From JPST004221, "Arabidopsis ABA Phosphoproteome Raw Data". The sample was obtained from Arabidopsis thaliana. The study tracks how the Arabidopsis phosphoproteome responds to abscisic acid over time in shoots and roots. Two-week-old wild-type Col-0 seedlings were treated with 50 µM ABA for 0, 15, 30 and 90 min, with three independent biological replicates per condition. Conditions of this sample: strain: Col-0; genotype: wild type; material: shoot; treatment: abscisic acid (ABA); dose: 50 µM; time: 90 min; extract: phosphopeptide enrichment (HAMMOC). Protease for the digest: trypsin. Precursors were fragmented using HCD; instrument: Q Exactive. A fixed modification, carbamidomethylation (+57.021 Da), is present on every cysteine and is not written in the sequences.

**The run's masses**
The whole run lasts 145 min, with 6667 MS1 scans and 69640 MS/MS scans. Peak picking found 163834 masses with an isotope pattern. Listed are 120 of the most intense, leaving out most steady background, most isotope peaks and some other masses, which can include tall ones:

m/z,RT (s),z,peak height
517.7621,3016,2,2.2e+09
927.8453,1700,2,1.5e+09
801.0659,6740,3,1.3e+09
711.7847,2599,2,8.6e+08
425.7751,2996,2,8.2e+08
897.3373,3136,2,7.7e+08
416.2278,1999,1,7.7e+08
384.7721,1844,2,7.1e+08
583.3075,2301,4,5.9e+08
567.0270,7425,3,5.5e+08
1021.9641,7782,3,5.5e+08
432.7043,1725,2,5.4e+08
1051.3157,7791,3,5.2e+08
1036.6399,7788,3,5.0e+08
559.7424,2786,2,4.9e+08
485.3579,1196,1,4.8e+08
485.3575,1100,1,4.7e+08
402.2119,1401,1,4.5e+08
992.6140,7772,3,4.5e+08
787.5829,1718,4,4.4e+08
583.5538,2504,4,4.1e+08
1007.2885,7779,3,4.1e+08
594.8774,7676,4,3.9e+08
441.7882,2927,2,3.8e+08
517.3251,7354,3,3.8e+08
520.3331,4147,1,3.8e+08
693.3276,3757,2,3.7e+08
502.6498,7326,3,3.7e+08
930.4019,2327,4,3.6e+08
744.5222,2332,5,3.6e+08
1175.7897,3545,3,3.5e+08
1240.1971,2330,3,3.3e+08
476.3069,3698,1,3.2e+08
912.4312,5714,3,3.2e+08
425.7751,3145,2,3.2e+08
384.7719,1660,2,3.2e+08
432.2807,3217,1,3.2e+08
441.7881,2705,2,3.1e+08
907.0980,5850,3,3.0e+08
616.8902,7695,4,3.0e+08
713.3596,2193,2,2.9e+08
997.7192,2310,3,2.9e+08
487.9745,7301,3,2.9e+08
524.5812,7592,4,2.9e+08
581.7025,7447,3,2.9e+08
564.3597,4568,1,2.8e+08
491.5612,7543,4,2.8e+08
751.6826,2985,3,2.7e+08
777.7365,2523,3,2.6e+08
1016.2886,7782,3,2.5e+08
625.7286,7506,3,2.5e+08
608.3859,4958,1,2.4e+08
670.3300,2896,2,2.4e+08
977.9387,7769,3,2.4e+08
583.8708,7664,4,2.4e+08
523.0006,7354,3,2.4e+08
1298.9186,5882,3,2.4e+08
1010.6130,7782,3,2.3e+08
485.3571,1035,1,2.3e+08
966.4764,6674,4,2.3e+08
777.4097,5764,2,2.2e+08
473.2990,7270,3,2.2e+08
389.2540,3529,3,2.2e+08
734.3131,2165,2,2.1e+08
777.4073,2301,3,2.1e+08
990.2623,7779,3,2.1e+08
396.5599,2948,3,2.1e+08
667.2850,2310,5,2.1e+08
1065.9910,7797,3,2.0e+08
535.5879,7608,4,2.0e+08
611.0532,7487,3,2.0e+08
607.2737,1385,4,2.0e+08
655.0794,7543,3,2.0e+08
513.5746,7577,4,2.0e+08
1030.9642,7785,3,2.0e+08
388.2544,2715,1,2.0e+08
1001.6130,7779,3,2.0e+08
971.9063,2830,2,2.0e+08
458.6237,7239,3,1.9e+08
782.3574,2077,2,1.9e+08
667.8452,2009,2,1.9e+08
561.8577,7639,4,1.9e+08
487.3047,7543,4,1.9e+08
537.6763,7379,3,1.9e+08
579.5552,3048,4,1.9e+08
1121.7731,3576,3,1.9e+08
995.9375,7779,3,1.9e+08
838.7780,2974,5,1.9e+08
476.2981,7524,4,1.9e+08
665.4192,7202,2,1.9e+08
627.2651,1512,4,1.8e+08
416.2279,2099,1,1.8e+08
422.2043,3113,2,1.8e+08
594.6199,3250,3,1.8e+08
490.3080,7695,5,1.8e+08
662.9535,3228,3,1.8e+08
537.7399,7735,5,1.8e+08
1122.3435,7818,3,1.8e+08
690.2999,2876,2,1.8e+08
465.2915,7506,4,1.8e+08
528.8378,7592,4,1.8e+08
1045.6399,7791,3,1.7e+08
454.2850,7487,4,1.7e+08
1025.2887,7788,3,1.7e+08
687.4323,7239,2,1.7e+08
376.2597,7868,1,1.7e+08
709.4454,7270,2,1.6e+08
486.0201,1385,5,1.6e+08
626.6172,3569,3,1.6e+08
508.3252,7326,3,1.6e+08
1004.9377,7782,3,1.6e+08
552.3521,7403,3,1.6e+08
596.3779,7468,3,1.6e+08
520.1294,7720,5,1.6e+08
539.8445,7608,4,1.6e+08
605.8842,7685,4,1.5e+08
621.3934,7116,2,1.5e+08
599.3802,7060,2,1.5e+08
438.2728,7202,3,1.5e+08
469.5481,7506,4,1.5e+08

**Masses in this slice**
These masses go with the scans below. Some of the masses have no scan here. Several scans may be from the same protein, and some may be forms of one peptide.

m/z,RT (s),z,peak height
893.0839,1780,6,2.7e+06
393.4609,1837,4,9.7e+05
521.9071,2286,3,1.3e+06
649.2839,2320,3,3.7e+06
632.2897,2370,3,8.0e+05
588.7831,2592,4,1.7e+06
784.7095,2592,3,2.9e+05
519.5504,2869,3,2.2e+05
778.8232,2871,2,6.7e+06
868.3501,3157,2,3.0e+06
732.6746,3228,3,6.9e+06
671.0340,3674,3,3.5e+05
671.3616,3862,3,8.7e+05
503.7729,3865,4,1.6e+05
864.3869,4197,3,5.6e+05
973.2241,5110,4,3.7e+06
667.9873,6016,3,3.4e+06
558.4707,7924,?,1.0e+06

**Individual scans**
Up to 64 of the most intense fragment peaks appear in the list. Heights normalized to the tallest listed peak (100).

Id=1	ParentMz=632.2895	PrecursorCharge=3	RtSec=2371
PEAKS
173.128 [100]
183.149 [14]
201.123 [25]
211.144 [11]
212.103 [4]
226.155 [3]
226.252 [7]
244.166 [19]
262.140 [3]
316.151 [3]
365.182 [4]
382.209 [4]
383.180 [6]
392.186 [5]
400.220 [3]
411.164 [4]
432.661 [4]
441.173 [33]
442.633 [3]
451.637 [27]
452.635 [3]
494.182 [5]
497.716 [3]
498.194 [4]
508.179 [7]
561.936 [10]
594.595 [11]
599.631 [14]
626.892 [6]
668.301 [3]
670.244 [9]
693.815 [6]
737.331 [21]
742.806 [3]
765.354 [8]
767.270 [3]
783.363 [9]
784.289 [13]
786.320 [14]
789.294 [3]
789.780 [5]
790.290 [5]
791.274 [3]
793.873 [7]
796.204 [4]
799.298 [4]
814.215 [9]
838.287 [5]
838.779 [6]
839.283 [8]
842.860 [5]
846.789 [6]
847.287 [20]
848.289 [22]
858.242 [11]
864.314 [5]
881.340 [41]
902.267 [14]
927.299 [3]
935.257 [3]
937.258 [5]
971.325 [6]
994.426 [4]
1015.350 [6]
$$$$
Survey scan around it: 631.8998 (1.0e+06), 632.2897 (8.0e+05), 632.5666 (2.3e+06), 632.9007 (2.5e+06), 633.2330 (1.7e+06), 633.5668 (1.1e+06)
Annotation: {"262.140": "y(2)", "742.806": "y(14)++", "786.320": "y(15)++", "842.860": "y(16)++", "594.595": "y(17)+++", "211.144": "b(2)", "693.815": "y(14)-H3PO4++", "737.331": "y(15)-H3PO4++", "793.873": "y(16)-H3PO4++", "183.149": "a(2)", "599.631": "precursor-H3PO4+++"}
ID: LPISGGGS(+79.97)GVEEQRGEDK (0.60); alternatively another sequence or form (0.40)

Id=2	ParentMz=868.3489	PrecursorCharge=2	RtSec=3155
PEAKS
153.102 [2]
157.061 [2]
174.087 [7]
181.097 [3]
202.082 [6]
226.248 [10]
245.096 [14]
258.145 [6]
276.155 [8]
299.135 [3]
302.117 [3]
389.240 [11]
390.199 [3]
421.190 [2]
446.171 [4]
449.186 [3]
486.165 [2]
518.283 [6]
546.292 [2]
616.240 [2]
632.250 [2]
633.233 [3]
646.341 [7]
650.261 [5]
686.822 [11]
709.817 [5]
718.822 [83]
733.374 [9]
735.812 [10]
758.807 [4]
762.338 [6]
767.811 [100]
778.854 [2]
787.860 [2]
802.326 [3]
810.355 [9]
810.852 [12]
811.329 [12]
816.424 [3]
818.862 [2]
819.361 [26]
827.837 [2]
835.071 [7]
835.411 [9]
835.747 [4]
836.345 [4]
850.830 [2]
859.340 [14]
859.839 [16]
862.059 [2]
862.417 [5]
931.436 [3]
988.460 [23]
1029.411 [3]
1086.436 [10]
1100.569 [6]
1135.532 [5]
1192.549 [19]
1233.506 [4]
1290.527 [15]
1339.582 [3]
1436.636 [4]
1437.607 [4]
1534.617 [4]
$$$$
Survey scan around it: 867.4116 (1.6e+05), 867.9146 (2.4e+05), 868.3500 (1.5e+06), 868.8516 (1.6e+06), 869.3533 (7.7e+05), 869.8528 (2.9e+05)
Annotation: {"276.155": "y(2)", "389.240": "y(3)", "518.283": "y(4)", "646.341": "y(6)", "733.374": "y(7)", "862.417": "y(8)", "1029.411": "y(9)", "1086.436": "y(10)", "1233.506": "y(11)", "1290.527": "y(12)", "1534.617": "y(14)", "767.811": "y(14)++", "811.329": "y(15)++", "202.082": "b(2)", "299.135": "b(3)", "446.171": "b(4)", "650.261": "b(6)", "258.145": "y(2)-H2O", "931.436": "y(9)-H3PO4", "988.460": "y(10)-H3PO4", "1135.532": "y(11)-H3PO4", "1192.549": "y(12)-H3PO4", "1339.582": "y(13)-H3PO4", "1436.636": "y(14)-H3PO4", "718.822": "y(14)-H3PO4++", "735.812": "y(14)-CH4SO++", "758.807": "y(14)-H2O++", "762.338": "y(15)-H3PO4++", "802.326": "y(15)-H2O++", "486.165": "b(5)-NH3", "632.250": "b(6)-H2O", "633.233": "b(6)-NH3", "174.087": "a(2)", "819.361": "precursor-H3PO4++", "836.345": "precursor-CH4SO++", "859.340": "precursor-H2O++", "859.839": "precursor-NH3++", "245.096": "internal PM(+15.99)", "302.117": "internal PM(+15.99)G", "449.186": "internal PM(+15.99)GF"}
ID: NSPM(+15.99)GFGS(+79.97)ESGAELEK (0.99)

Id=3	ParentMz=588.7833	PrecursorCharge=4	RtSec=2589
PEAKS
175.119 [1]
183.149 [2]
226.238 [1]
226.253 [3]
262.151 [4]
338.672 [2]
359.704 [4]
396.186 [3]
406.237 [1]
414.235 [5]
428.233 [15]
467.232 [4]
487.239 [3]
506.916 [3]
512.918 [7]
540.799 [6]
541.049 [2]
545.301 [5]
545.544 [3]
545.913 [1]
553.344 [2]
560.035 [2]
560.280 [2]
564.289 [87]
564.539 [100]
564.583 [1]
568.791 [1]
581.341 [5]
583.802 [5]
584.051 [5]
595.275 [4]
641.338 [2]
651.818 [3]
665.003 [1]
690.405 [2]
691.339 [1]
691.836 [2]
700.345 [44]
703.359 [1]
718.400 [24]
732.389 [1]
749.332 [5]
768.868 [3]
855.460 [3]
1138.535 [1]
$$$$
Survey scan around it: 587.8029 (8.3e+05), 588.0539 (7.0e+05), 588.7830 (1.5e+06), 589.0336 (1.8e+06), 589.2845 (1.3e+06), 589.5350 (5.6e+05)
Annotation: {"175.119": "y(1)", "262.151": "y(2)", "338.672": "y(5)++", "396.186": "y(6)++", "749.332": "y(12)++", "581.341": "b(5)", "718.400": "b(6)", "359.704": "b(6)++", "855.460": "b(7)", "428.233": "b(7)++", "641.338": "b(11)++", "487.239": "y(8)-H3PO4++", "595.275": "y(10)-H3PO4++", "651.818": "y(11)-H3PO4++", "700.345": "y(12)-H3PO4++", "768.868": "y(13)-H3PO4++", "732.389": "b(13)-H3PO4++", "553.344": "a(5)", "690.405": "a(6)", "564.289": "precursor-H3PO4++++", "564.539": "precursor-H3PO4++++ isotope"}
ID: RDVPIHHPLSELS(+79.97)DREESR (0.98)

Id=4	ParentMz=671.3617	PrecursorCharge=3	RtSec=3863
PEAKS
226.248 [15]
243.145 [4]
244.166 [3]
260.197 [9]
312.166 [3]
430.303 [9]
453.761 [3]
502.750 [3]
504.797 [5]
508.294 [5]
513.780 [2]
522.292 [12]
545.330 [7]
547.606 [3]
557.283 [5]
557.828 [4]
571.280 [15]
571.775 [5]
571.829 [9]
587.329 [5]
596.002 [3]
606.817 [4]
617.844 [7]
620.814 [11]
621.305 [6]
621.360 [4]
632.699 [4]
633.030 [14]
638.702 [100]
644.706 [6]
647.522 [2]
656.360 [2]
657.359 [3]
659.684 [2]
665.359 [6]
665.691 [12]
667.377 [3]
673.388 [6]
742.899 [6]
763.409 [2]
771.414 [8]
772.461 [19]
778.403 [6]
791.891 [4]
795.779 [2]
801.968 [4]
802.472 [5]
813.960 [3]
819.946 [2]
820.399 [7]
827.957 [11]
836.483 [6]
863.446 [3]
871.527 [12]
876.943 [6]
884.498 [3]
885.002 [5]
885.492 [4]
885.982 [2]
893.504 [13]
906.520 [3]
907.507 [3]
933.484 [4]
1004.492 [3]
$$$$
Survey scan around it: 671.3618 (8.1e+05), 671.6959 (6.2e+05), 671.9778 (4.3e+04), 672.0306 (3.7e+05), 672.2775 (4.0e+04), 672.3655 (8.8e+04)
Annotation: {"260.197": "y(2)", "430.303": "y(4)", "545.330": "y(5)", "673.388": "y(6)", "772.461": "y(7)", "871.527": "y(8)", "504.797": "y(9)++", "617.844": "y(11)++", "667.377": "y(12)++", "801.968": "y(14)++", "243.145": "b(2)", "778.403": "b(6)", "1004.492": "b(8)", "502.750": "b(8)++", "571.280": "b(9)++", "620.814": "b(10)++", "791.891": "b(13)++", "820.399": "b(14)++", "876.943": "b(15)++", "933.484": "b(16)++", "656.360": "y(6)-NH3", "836.483": "y(15)-H3PO4++", "893.504": "y(16)-H3PO4++", "312.166": "b(3)-H3PO4", "906.520": "b(8)-H3PO4", "453.761": "b(8)-H3PO4++", "522.292": "b(9)-H3PO4++", "571.829": "b(10)-H3PO4++", "621.360": "b(11)-H3PO4++", "742.899": "b(13)-H3PO4++", "771.414": "b(14)-H3PO4++", "827.957": "b(15)-H3PO4++", "884.498": "b(16)-H3PO4++", "638.702": "precursor-H3PO4+++", "665.359": "precursor-H2O+++", "665.691": "precursor-NH3+++", "802.472": "y(14)++ isotope", "885.002": "b(16)-H3PO4++ isotope"}
ID: KNS(+79.97)LRVPEHVVQN(+0.98)GIIK (0.90)

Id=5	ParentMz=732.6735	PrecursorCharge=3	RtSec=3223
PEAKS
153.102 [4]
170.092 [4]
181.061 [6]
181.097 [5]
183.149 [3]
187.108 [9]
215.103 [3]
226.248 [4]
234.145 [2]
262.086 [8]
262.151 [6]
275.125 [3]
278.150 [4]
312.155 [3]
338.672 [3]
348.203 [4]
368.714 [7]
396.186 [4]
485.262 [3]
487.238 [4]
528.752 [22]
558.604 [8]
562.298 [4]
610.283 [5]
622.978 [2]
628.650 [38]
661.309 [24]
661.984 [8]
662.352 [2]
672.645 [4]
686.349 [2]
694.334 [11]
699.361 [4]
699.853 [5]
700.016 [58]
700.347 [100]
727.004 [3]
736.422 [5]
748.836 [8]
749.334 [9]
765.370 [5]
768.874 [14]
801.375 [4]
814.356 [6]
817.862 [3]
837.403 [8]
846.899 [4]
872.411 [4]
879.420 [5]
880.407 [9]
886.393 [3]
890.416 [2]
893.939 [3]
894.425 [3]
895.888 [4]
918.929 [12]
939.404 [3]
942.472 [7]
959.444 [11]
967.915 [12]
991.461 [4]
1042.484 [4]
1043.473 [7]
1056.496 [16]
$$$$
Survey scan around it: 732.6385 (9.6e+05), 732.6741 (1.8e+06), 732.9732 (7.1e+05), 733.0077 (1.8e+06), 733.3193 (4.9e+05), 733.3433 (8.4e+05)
Relative to scan 3, this peptide measures about 156.11 Da lighter. Recurring here: that scan's y(2), y(5)++, y(6)++ and y(12)++. Moved by the same mass: that scan's b(6) to 562.298 (b(5) here), b(7) to 699.361 (b(6) here).
Annotation: {"262.151": "y(2)", "338.672": "y(5)++", "396.186": "y(6)++", "749.334": "y(12)++", "817.862": "y(13)++", "886.393": "y(14)++", "991.461": "y(16)++", "661.309": "y(16)+++", "694.334": "y(17)+++", "215.103": "b(2)", "312.155": "b(3)", "562.298": "b(5)", "699.361": "b(6)", "487.238": "y(8)-H3PO4++", "700.347": "y(12)-H3PO4++", "768.874": "y(13)-H3PO4++", "837.403": "y(14)-H3PO4++", "893.939": "y(15)-H3PO4++", "942.472": "y(16)-H3PO4++", "187.108": "a(2)", "700.016": "precursor-H3PO4+++", "727.004": "precursor-NH3+++", "275.125": "internal HH", "348.203": "internal PIH", "485.262": "internal PIHH"}
ID: DVPIHHPLSELS(+79.97)DREESR (0.90); alternatively DVPIHHPLS(+79.97)ELSDREESR (0.05)
The peaks do not settle the modification site.

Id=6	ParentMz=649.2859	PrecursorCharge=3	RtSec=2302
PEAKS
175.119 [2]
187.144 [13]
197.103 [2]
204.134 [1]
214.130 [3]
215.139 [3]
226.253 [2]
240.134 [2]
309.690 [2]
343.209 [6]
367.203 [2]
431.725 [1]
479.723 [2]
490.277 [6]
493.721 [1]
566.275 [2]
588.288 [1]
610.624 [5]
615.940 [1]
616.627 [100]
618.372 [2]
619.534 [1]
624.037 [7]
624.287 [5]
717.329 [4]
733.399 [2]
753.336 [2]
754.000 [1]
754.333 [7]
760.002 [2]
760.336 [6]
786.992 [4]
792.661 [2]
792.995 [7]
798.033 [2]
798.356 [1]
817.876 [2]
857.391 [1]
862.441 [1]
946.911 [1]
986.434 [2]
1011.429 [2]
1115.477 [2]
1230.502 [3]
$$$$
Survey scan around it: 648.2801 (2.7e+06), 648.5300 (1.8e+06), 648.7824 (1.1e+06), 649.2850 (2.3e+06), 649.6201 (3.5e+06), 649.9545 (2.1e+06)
Annotation: {"175.119": "y(1)", "343.209": "y(3)", "490.277": "y(4)", "618.372": "y(5)", "309.690": "y(5)++", "733.399": "y(6)", "367.203": "y(6)++", "862.441": "y(7)", "431.725": "y(7)++", "214.130": "b(2)", "588.288": "b(6)", "717.329": "b(7)", "566.275": "y(10)-H3PO4++", "817.876": "y(15)-H3PO4++", "197.103": "b(2)-NH3", "857.391": "b(9)-H3PO4", "986.434": "b(10)-H3PO4", "493.721": "b(10)-H3PO4++", "1115.477": "b(11)-H3PO4", "1230.502": "b(12)-H3PO4", "753.336": "b(14)-H3PO4++", "616.627": "precursor-H3PO4+++"}
ID: GRPGYGEAS(+79.97)EEDKFPAR (0.99)

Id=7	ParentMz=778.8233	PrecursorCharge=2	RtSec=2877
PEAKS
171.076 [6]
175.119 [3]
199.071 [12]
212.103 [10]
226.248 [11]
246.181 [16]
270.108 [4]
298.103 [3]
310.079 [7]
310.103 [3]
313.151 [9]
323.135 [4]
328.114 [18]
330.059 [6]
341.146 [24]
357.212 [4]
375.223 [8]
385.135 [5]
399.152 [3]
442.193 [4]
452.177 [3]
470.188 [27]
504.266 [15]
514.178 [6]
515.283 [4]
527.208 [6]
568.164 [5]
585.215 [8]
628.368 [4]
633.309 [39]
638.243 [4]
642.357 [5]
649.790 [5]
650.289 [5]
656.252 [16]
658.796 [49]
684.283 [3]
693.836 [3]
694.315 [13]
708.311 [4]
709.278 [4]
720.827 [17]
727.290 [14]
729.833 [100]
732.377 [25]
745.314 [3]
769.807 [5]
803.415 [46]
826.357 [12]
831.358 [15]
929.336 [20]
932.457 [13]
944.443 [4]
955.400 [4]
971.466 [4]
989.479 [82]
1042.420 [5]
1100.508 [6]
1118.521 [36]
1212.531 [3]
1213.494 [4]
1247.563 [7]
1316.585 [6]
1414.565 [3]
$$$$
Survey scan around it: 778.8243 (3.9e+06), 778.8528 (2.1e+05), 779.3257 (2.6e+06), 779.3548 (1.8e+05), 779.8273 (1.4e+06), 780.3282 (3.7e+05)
Annotation: {"246.181": "y(2)", "375.223": "y(3)", "504.266": "y(4)", "633.309": "y(5)", "732.377": "y(6)", "803.415": "y(7)", "932.457": "y(8)", "989.479": "y(9)", "1118.521": "y(10)", "1247.563": "y(11)", "1414.565": "y(12)", "310.079": "b(3)", "568.164": "b(5)", "357.212": "y(3)-H2O", "971.466": "y(9)-H2O", "1100.508": "y(10)-H2O", "1316.585": "y(12)-H3PO4", "658.796": "y(12)-H3PO4++", "694.315": "y(13)-H3PO4++", "212.103": "b(3)-H3PO4", "341.146": "b(4)-H3PO4", "470.188": "b(5)-H3PO4", "527.208": "b(6)-H3PO4", "656.252": "b(7)-H3PO4", "727.290": "b(8)-H3PO4", "826.357": "b(9)-H3PO4", "955.400": "b(10)-H3PO4", "1213.494": "b(12)-H3PO4", "729.833": "precursor-H3PO4++"}
ID: AAS(+79.97)EEGEAVEEEVK (0.99)

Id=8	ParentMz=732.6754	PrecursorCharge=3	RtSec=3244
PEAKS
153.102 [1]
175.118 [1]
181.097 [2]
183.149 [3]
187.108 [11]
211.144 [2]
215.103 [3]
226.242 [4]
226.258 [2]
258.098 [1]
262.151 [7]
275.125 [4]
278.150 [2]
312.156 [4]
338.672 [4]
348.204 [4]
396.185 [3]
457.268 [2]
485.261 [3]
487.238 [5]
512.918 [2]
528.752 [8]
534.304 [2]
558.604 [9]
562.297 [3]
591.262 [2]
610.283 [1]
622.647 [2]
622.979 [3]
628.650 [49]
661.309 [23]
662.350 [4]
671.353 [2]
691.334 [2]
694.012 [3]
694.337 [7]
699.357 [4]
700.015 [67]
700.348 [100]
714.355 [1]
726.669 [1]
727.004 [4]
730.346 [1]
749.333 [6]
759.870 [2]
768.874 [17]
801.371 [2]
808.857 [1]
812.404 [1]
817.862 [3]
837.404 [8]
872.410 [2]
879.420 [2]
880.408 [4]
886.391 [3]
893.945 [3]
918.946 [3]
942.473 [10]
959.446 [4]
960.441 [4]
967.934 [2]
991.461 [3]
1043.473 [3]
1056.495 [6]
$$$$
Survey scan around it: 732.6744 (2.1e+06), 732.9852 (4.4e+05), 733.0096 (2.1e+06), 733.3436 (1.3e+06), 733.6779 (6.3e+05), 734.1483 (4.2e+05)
Same precursor as scan 5 and at about the same time. Shared peaks include that scan's y(2), y(5)++, y(6)++, y(12)++, y(13)++, y(14)++, y(16)++ and y(16)+++.
Annotation: {"175.118": "y(1)", "262.151": "y(2)", "338.672": "y(5)++", "396.185": "y(6)++", "749.333": "y(12)++", "817.862": "y(13)++", "886.391": "y(14)++", "991.461": "y(16)++", "661.309": "y(16)+++", "215.103": "b(2)", "312.156": "b(3)", "562.297": "b(5)", "699.357": "b(6)", "967.934": "b(16)++", "487.238": "y(8)-H3PO4++", "700.348": "y(12)-H3PO4++", "768.874": "y(13)-H3PO4++", "808.857": "y(13)-H2O++", "837.404": "y(14)-H3PO4++", "893.945": "y(15)-H3PO4++", "942.473": "y(16)-H3PO4++", "918.946": "b(16)-H3PO4++", "187.108": "a(2)", "534.304": "a(5)", "700.015": "precursor-H3PO4+++", "726.669": "precursor-H2O+++", "727.004": "precursor-NH3+++", "183.149": "internal PI-CO", "211.144": "internal PI", "275.125": "internal HH", "348.204": "internal PIH", "485.261": "internal PIHH"}
ID: DVPIHHPLSELS(+79.97)DREESR (0.95)

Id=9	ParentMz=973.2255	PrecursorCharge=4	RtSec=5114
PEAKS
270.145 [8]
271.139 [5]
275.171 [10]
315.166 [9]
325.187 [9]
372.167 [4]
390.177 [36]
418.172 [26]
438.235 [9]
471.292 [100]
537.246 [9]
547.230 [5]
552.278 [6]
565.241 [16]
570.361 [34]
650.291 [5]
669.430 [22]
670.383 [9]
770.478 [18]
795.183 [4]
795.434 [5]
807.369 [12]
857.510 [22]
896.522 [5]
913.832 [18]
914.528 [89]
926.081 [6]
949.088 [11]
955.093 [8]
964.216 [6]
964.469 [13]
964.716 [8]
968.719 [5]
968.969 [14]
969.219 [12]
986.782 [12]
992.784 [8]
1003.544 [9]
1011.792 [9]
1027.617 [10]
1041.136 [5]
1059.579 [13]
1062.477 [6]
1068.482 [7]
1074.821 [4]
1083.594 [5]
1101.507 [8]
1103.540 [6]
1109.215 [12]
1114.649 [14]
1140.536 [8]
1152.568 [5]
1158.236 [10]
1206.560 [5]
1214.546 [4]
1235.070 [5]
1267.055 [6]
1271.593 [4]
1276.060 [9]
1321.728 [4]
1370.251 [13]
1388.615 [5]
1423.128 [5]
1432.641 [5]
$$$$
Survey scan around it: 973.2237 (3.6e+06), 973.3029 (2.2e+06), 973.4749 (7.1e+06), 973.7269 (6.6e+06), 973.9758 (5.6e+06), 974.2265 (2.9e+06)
Annotation: {"275.171": "y(2)", "471.292": "y(4)", "570.361": "y(5)", "669.430": "y(6)", "770.478": "y(7)", "857.510": "y(8)", "914.528": "y(9)", "1027.617": "y(10)", "1114.649": "y(11)", "670.383": "y(13)++", "1109.215": "y(32)+++", "1158.236": "y(33)+++", "418.172": "b(4)", "565.241": "b(5)", "1276.060": "b(24)++", "1388.615": "b(26)++", "926.081": "b(26)+++", "955.093": "b(27)+++", "992.784": "b(28)+++", "1011.792": "b(29)+++", "1140.536": "b(33)+++", "896.522": "y(9)-H2O", "547.230": "b(5)-H2O", "1267.055": "b(24)-H2O++", "1423.128": "b(27)-H2O++", "390.177": "a(4)", "537.246": "a(5)", "968.719": "precursor-H2O++++", "968.969": "precursor-NH3++++", "325.187": "internal PVQ", "969.219": "precursor-NH3++++ isotope"}
ID: SSGWFGGGATEEVKPKS(+79.97)PHSVEESPQSLGSTVVPVQK (0.45); alternatively SSGWFGGGATEEVKPKSPHSVEES(+79.97)PQSLGSTVVPVQK (0.30); alternatively SSGWFGGGATEEVKPKSPHS(+79.97)VEESPQSLGSTVVPVQK (0.10); alternatively SSGWFGGGAT(+79.97)EEVKPKSPHSVEESPQSLGSTVVPVQK (0.05)
The peaks do not settle the modification site.

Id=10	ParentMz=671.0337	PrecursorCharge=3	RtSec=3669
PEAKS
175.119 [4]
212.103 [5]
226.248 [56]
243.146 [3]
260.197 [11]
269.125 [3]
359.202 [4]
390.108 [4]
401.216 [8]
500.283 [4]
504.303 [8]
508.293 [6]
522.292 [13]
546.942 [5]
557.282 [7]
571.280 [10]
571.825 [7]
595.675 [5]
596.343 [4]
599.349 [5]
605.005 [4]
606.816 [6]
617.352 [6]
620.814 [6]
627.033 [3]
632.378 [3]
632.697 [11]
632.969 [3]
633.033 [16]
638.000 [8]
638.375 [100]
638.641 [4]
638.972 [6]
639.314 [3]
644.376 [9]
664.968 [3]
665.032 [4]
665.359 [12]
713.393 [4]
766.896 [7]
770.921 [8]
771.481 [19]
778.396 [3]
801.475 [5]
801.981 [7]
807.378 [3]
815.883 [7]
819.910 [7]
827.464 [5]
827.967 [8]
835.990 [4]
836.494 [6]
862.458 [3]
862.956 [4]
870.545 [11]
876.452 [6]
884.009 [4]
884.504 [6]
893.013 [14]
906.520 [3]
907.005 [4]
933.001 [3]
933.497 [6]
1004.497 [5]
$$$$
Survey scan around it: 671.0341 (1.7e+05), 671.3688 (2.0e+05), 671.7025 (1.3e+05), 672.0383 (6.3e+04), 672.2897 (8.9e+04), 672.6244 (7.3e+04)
Relative to scan 4, this peptide measures about 0.98 Da lighter. Recurring here: scan 4's b(2), b(6), b(8), b(9)++, b(10)++ and y(2). Moved by the same mass, divided by the ion's charge: scan 4's b(14)++ to 819.910, b(15)++ to 876.452, b(16)++ to 933.001, y(7) to 771.481, y(8) to 870.545.
Annotation: {"260.197": "y(2)", "771.481": "y(7)", "870.545": "y(8)", "504.303": "y(9)++", "617.352": "y(11)++", "801.475": "y(14)++", "243.146": "b(2)", "778.396": "b(6)", "1004.497": "b(8)", "571.280": "b(9)++", "620.814": "b(10)++", "819.910": "b(14)++", "876.452": "b(15)++", "933.001": "b(16)++", "835.990": "y(15)-H3PO4++", "893.013": "y(16)-H3PO4++", "933.497": "y(16)-NH3++", "906.520": "b(8)-H3PO4", "522.292": "b(9)-H3PO4++", "571.825": "b(10)-H3PO4++", "770.921": "b(14)-H3PO4++", "827.464": "b(15)-H3PO4++", "884.009": "b(16)-H3PO4++", "638.375": "precursor-H3PO4+++", "665.032": "precursor-H2O+++", "665.359": "precursor-NH3+++", "801.981": "y(14)++ isotope", "827.967": "b(15)-H3PO4++ isotope", "836.494": "y(15)-H3PO4++ isotope", "884.504": "b(16)-H3PO4++ isotope"}
ID: KNS(+79.97)LRVPEHVVQNGIIK (0.99)

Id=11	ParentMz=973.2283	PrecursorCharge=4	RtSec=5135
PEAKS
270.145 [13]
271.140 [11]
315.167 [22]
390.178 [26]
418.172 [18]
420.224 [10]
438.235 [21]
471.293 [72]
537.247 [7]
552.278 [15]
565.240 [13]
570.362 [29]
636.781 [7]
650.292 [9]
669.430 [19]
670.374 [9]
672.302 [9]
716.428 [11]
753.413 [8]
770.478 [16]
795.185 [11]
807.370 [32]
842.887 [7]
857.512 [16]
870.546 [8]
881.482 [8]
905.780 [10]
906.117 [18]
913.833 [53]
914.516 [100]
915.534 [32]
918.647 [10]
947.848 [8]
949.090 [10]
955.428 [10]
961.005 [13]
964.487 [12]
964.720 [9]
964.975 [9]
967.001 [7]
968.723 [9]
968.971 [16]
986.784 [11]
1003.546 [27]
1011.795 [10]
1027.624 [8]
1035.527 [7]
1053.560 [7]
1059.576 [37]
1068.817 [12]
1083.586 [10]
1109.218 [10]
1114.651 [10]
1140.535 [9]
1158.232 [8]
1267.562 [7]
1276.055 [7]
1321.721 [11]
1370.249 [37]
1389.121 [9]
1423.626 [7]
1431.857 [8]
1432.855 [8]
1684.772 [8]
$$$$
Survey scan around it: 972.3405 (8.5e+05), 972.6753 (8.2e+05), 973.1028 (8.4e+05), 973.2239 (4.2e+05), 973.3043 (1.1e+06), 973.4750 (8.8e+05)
Annotation: {"471.293": "y(4)", "570.362": "y(5)", "669.430": "y(6)", "770.478": "y(7)", "857.512": "y(8)", "1027.624": "y(10)", "1114.651": "y(11)", "1109.218": "y(32)+++", "1158.232": "y(33)+++", "418.172": "b(4)", "565.240": "b(5)", "1276.055": "b(24)++", "1011.795": "b(29)+++", "1140.535": "b(33)+++", "1267.562": "b(24)-NH3++", "1423.626": "b(27)-NH3++", "390.178": "a(4)", "537.247": "a(5)", "968.723": "precursor-H2O++++", "968.971": "precursor-NH3++++"}
ID: SSGWFGGGATEEVKPKS(+79.97)PHSVEESPQSLGSTVVPVQK (0.40); alternatively SSGWFGGGATEEVKPKSPHSVEES(+79.97)PQSLGSTVVPVQK (0.30); alternatively SSGWFGGGATEEVKPKSPHS(+79.97)VEESPQSLGSTVVPVQK (0.10); alternatively SSGWFGGGAT(+79.97)EEVKPKSPHSVEESPQSLGSTVVPVQK (0.10)
The peaks do not settle the modification site.

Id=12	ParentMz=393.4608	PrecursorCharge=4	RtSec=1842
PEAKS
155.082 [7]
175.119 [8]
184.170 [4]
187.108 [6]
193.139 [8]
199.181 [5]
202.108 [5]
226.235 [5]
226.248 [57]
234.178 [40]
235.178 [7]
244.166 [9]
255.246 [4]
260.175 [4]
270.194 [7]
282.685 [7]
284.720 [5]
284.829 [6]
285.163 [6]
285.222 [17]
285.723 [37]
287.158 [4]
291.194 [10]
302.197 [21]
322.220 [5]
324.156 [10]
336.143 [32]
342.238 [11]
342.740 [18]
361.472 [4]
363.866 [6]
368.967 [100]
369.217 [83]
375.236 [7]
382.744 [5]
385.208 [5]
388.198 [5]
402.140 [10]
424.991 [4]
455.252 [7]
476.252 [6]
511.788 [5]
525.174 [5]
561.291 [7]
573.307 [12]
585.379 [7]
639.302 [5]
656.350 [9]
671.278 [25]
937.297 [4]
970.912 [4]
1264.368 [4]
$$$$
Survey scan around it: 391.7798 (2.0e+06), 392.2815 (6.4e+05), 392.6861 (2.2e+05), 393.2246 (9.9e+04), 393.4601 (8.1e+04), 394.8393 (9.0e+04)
Annotation: {"175.119": "y(1)", "375.236": "y(3)", "285.163": "y(5)++", "656.350": "y(6)", "284.829": "y(8)+++", "455.252": "y(9)++", "270.194": "b(2)", "282.685": "b(5)-H3PO4++", "368.967": "precursor-H3PO4++++", "369.217": "precursor-H3PO4++++ isotope"}
ID: RLPS(+79.97)KGPVSGHLSR (0.55); alternatively another sequence or form (0.45)

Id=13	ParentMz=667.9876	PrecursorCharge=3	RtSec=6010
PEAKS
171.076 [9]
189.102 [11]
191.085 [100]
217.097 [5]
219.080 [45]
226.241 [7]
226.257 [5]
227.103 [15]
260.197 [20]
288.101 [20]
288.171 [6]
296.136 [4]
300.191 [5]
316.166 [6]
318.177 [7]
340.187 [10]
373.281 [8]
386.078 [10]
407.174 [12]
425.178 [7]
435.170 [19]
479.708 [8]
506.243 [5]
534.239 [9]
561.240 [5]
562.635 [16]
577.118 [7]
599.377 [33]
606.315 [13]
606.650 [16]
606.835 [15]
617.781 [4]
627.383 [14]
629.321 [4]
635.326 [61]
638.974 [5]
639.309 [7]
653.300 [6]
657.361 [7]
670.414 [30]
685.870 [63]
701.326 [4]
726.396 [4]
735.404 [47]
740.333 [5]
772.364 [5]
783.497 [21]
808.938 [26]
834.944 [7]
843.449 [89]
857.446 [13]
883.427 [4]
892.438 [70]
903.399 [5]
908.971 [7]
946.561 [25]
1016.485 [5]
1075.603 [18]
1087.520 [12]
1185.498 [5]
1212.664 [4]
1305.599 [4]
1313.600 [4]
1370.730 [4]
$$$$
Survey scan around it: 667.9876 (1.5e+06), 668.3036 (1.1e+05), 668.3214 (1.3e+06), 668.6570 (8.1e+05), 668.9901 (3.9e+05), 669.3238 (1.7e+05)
Annotation: {"260.197": "y(2)", "373.281": "y(3)", "599.377": "y(5)", "300.191": "y(5)++", "670.414": "y(6)", "783.497": "y(7)", "946.561": "y(8)", "1075.603": "y(9)", "1212.664": "y(10)", "606.835": "y(10)++", "657.361": "y(11)++", "1370.730": "y(12)", "685.870": "y(12)++", "735.404": "y(13)++", "808.938": "y(14)++", "892.438": "y(15)++", "638.974": "y(16)+++", "219.080": "b(2)", "386.078": "b(3)", "726.396": "y(13)-H2O++", "843.449": "y(15)-H3PO4++", "883.427": "y(15)-H2O++", "908.971": "y(16)-H3PO4++", "288.101": "b(3)-H3PO4", "435.170": "b(4)-H3PO4", "534.239": "b(5)-H3PO4", "479.708": "b(9)-H3PO4++", "561.240": "b(10)-H3PO4++", "617.781": "b(11)-H3PO4++", "1305.599": "b(12)-H3PO4", "653.300": "b(12)-H3PO4++", "191.085": "a(2)", "635.326": "precursor-H3PO4+++", "227.103": "internal PE", "296.136": "internal GTH", "340.187": "internal PEI", "425.178": "internal GTHE", "639.309": "y(16)+++ isotope"}
ID: SMS(+79.97)FVGTHEYLAPEIIK (0.99)

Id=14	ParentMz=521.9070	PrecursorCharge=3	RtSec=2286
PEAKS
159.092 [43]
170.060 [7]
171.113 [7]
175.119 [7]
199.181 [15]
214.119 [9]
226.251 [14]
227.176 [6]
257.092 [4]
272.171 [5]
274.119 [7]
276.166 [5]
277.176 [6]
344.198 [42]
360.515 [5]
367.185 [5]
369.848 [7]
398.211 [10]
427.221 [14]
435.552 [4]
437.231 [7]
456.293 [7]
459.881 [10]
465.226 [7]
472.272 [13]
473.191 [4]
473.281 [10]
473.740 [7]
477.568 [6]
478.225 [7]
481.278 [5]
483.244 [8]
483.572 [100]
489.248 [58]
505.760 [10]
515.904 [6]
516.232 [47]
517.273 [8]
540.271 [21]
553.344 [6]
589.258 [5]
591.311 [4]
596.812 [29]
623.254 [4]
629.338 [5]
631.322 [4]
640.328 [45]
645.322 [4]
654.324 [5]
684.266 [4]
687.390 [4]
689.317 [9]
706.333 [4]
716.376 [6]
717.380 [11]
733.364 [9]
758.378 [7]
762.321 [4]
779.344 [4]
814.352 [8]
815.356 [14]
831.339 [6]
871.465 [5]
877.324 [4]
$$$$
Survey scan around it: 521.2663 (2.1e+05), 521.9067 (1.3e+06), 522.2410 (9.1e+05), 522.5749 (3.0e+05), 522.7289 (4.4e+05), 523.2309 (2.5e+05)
Annotation: {"175.119": "y(1)", "276.166": "y(2)", "687.390": "y(6)", "344.198": "y(6)++", "437.231": "y(8)++", "505.760": "y(9)++", "589.258": "y(10)++", "689.317": "y(12)++", "459.881": "y(12)+++", "274.119": "b(2)", "877.324": "b(7)", "540.271": "y(10)-H3PO4++", "596.812": "y(11)-H3PO4++", "640.328": "y(12)-H3PO4++", "779.344": "b(7)-H3PO4", "489.248": "precursor-H3PO4+++", "515.904": "precursor-H2O+++", "516.232": "precursor-NH3+++", "159.092": "immonium W"}
ID: WSLS(+79.97)HADGTRPTR (0.99)

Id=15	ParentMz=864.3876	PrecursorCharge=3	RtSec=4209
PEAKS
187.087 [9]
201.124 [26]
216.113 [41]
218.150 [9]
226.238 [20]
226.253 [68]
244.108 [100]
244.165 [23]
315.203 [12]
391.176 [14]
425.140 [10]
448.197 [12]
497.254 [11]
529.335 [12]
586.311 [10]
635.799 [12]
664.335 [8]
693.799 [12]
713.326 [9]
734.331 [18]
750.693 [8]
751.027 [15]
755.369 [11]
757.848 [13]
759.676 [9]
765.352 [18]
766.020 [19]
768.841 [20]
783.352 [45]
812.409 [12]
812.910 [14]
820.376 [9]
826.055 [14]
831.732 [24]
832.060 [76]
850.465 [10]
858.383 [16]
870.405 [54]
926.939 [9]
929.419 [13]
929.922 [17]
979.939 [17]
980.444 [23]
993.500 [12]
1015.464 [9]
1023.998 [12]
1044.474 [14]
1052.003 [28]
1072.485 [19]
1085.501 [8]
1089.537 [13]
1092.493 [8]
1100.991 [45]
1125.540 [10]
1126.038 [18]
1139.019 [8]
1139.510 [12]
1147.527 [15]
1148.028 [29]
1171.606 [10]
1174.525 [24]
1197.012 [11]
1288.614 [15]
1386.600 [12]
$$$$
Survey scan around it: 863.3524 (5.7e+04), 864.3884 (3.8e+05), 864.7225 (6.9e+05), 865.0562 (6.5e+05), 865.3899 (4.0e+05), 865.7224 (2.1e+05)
Annotation: {"244.165": "y(2)", "315.203": "y(3)", "993.500": "y(9)", "497.254": "y(9)++", "1386.600": "y(12)", "693.799": "y(12)++", "757.848": "y(13)++", "929.419": "y(16)++", "979.939": "y(17)++", "1015.464": "y(18)++", "1072.485": "y(20)++", "1100.991": "y(21)++", "1174.525": "y(22)++", "783.352": "y(22)+++", "244.108": "b(2)", "391.176": "b(3)", "448.197": "b(4)", "734.331": "b(8)", "1288.614": "y(12)-H3PO4", "1052.003": "y(21)-H3PO4++", "1125.540": "y(22)-H3PO4++", "216.113": "a(2)", "831.732": "precursor-H3PO4+++", "858.383": "precursor-H2O+++", "929.922": "y(16)++ isotope", "980.444": "y(17)++ isotope", "1126.038": "y(22)-H3PO4++ isotope"}
ID: GWFGGGATDEVKPES(+79.97)PHSVEEAPK (0.90)

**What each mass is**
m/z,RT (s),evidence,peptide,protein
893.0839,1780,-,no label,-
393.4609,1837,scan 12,RLPS(+79.97)KGPVSGHLSR (uncertain),"non-specific serine/threonine protein kinase (Q8RY37), if the peptide is right"
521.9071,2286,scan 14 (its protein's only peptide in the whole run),WSLS(+79.97)HADGTRPTR,F3L24.22 (rests on one peptide)
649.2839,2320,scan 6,GRPGYGEAS(+79.97)EEDKFPAR,RD29A
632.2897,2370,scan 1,LPISGGGS(+79.97)GVEEQRGEDK (uncertain),"RD29A, if the peptide is right"
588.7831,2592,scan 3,RDVPIHHPLSELS(+79.97)DREESR,RD29A
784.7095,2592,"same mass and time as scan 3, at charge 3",RDVPIHHPLSELS(+79.97)DREESR,RD29A
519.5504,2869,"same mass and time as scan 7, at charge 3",AAS(+79.97)EEGEAVEEEVK,RD29A
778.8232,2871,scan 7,AAS(+79.97)EEGEAVEEEVK,RD29A
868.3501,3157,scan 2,NSPM(+15.99)GFGS(+79.97)ESGAELEK,RD29A
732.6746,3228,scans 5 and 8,DVPIHHPLSELS(+79.97)DREESR,RD29A
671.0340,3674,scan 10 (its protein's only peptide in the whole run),KNS(+79.97)LRVPEHVVQNGIIK,UBP24 (rests on one peptide)
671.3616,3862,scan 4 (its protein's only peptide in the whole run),KNS(+79.97)LRVPEHVVQN(+0.98)GIIK,UBP24 (rests on one peptide)
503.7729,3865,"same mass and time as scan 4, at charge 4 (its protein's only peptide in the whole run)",KNS(+79.97)LRVPEHVVQN(+0.98)GIIK,UBP24 (rests on one peptide)
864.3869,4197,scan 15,GWFGGGATDEVKPES(+79.97)PHSVEEAPK,RD29A
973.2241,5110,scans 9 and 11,SSGWFGGGATEEVKPKS(+79.97)PHSVEESPQSLGSTVVPVQK (site uncertain),RD29A
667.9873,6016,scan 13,SMS(+79.97)FVGTHEYLAPEIIK,non-specific serine/threonine protein kinase (Q8RY37) (or a close relative)
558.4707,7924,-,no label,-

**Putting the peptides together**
- Scans 2, 3, 5, 6, 7, 8, 9, 11 and 15: 7 peptides of Low-temperature-induced 78 kDa protein (RD29A, Q06738). These scans cover residues 144-162, 355-370, 432-448, 624-637 and 648-708 of its 710 residues. Scan 1 may belong here too.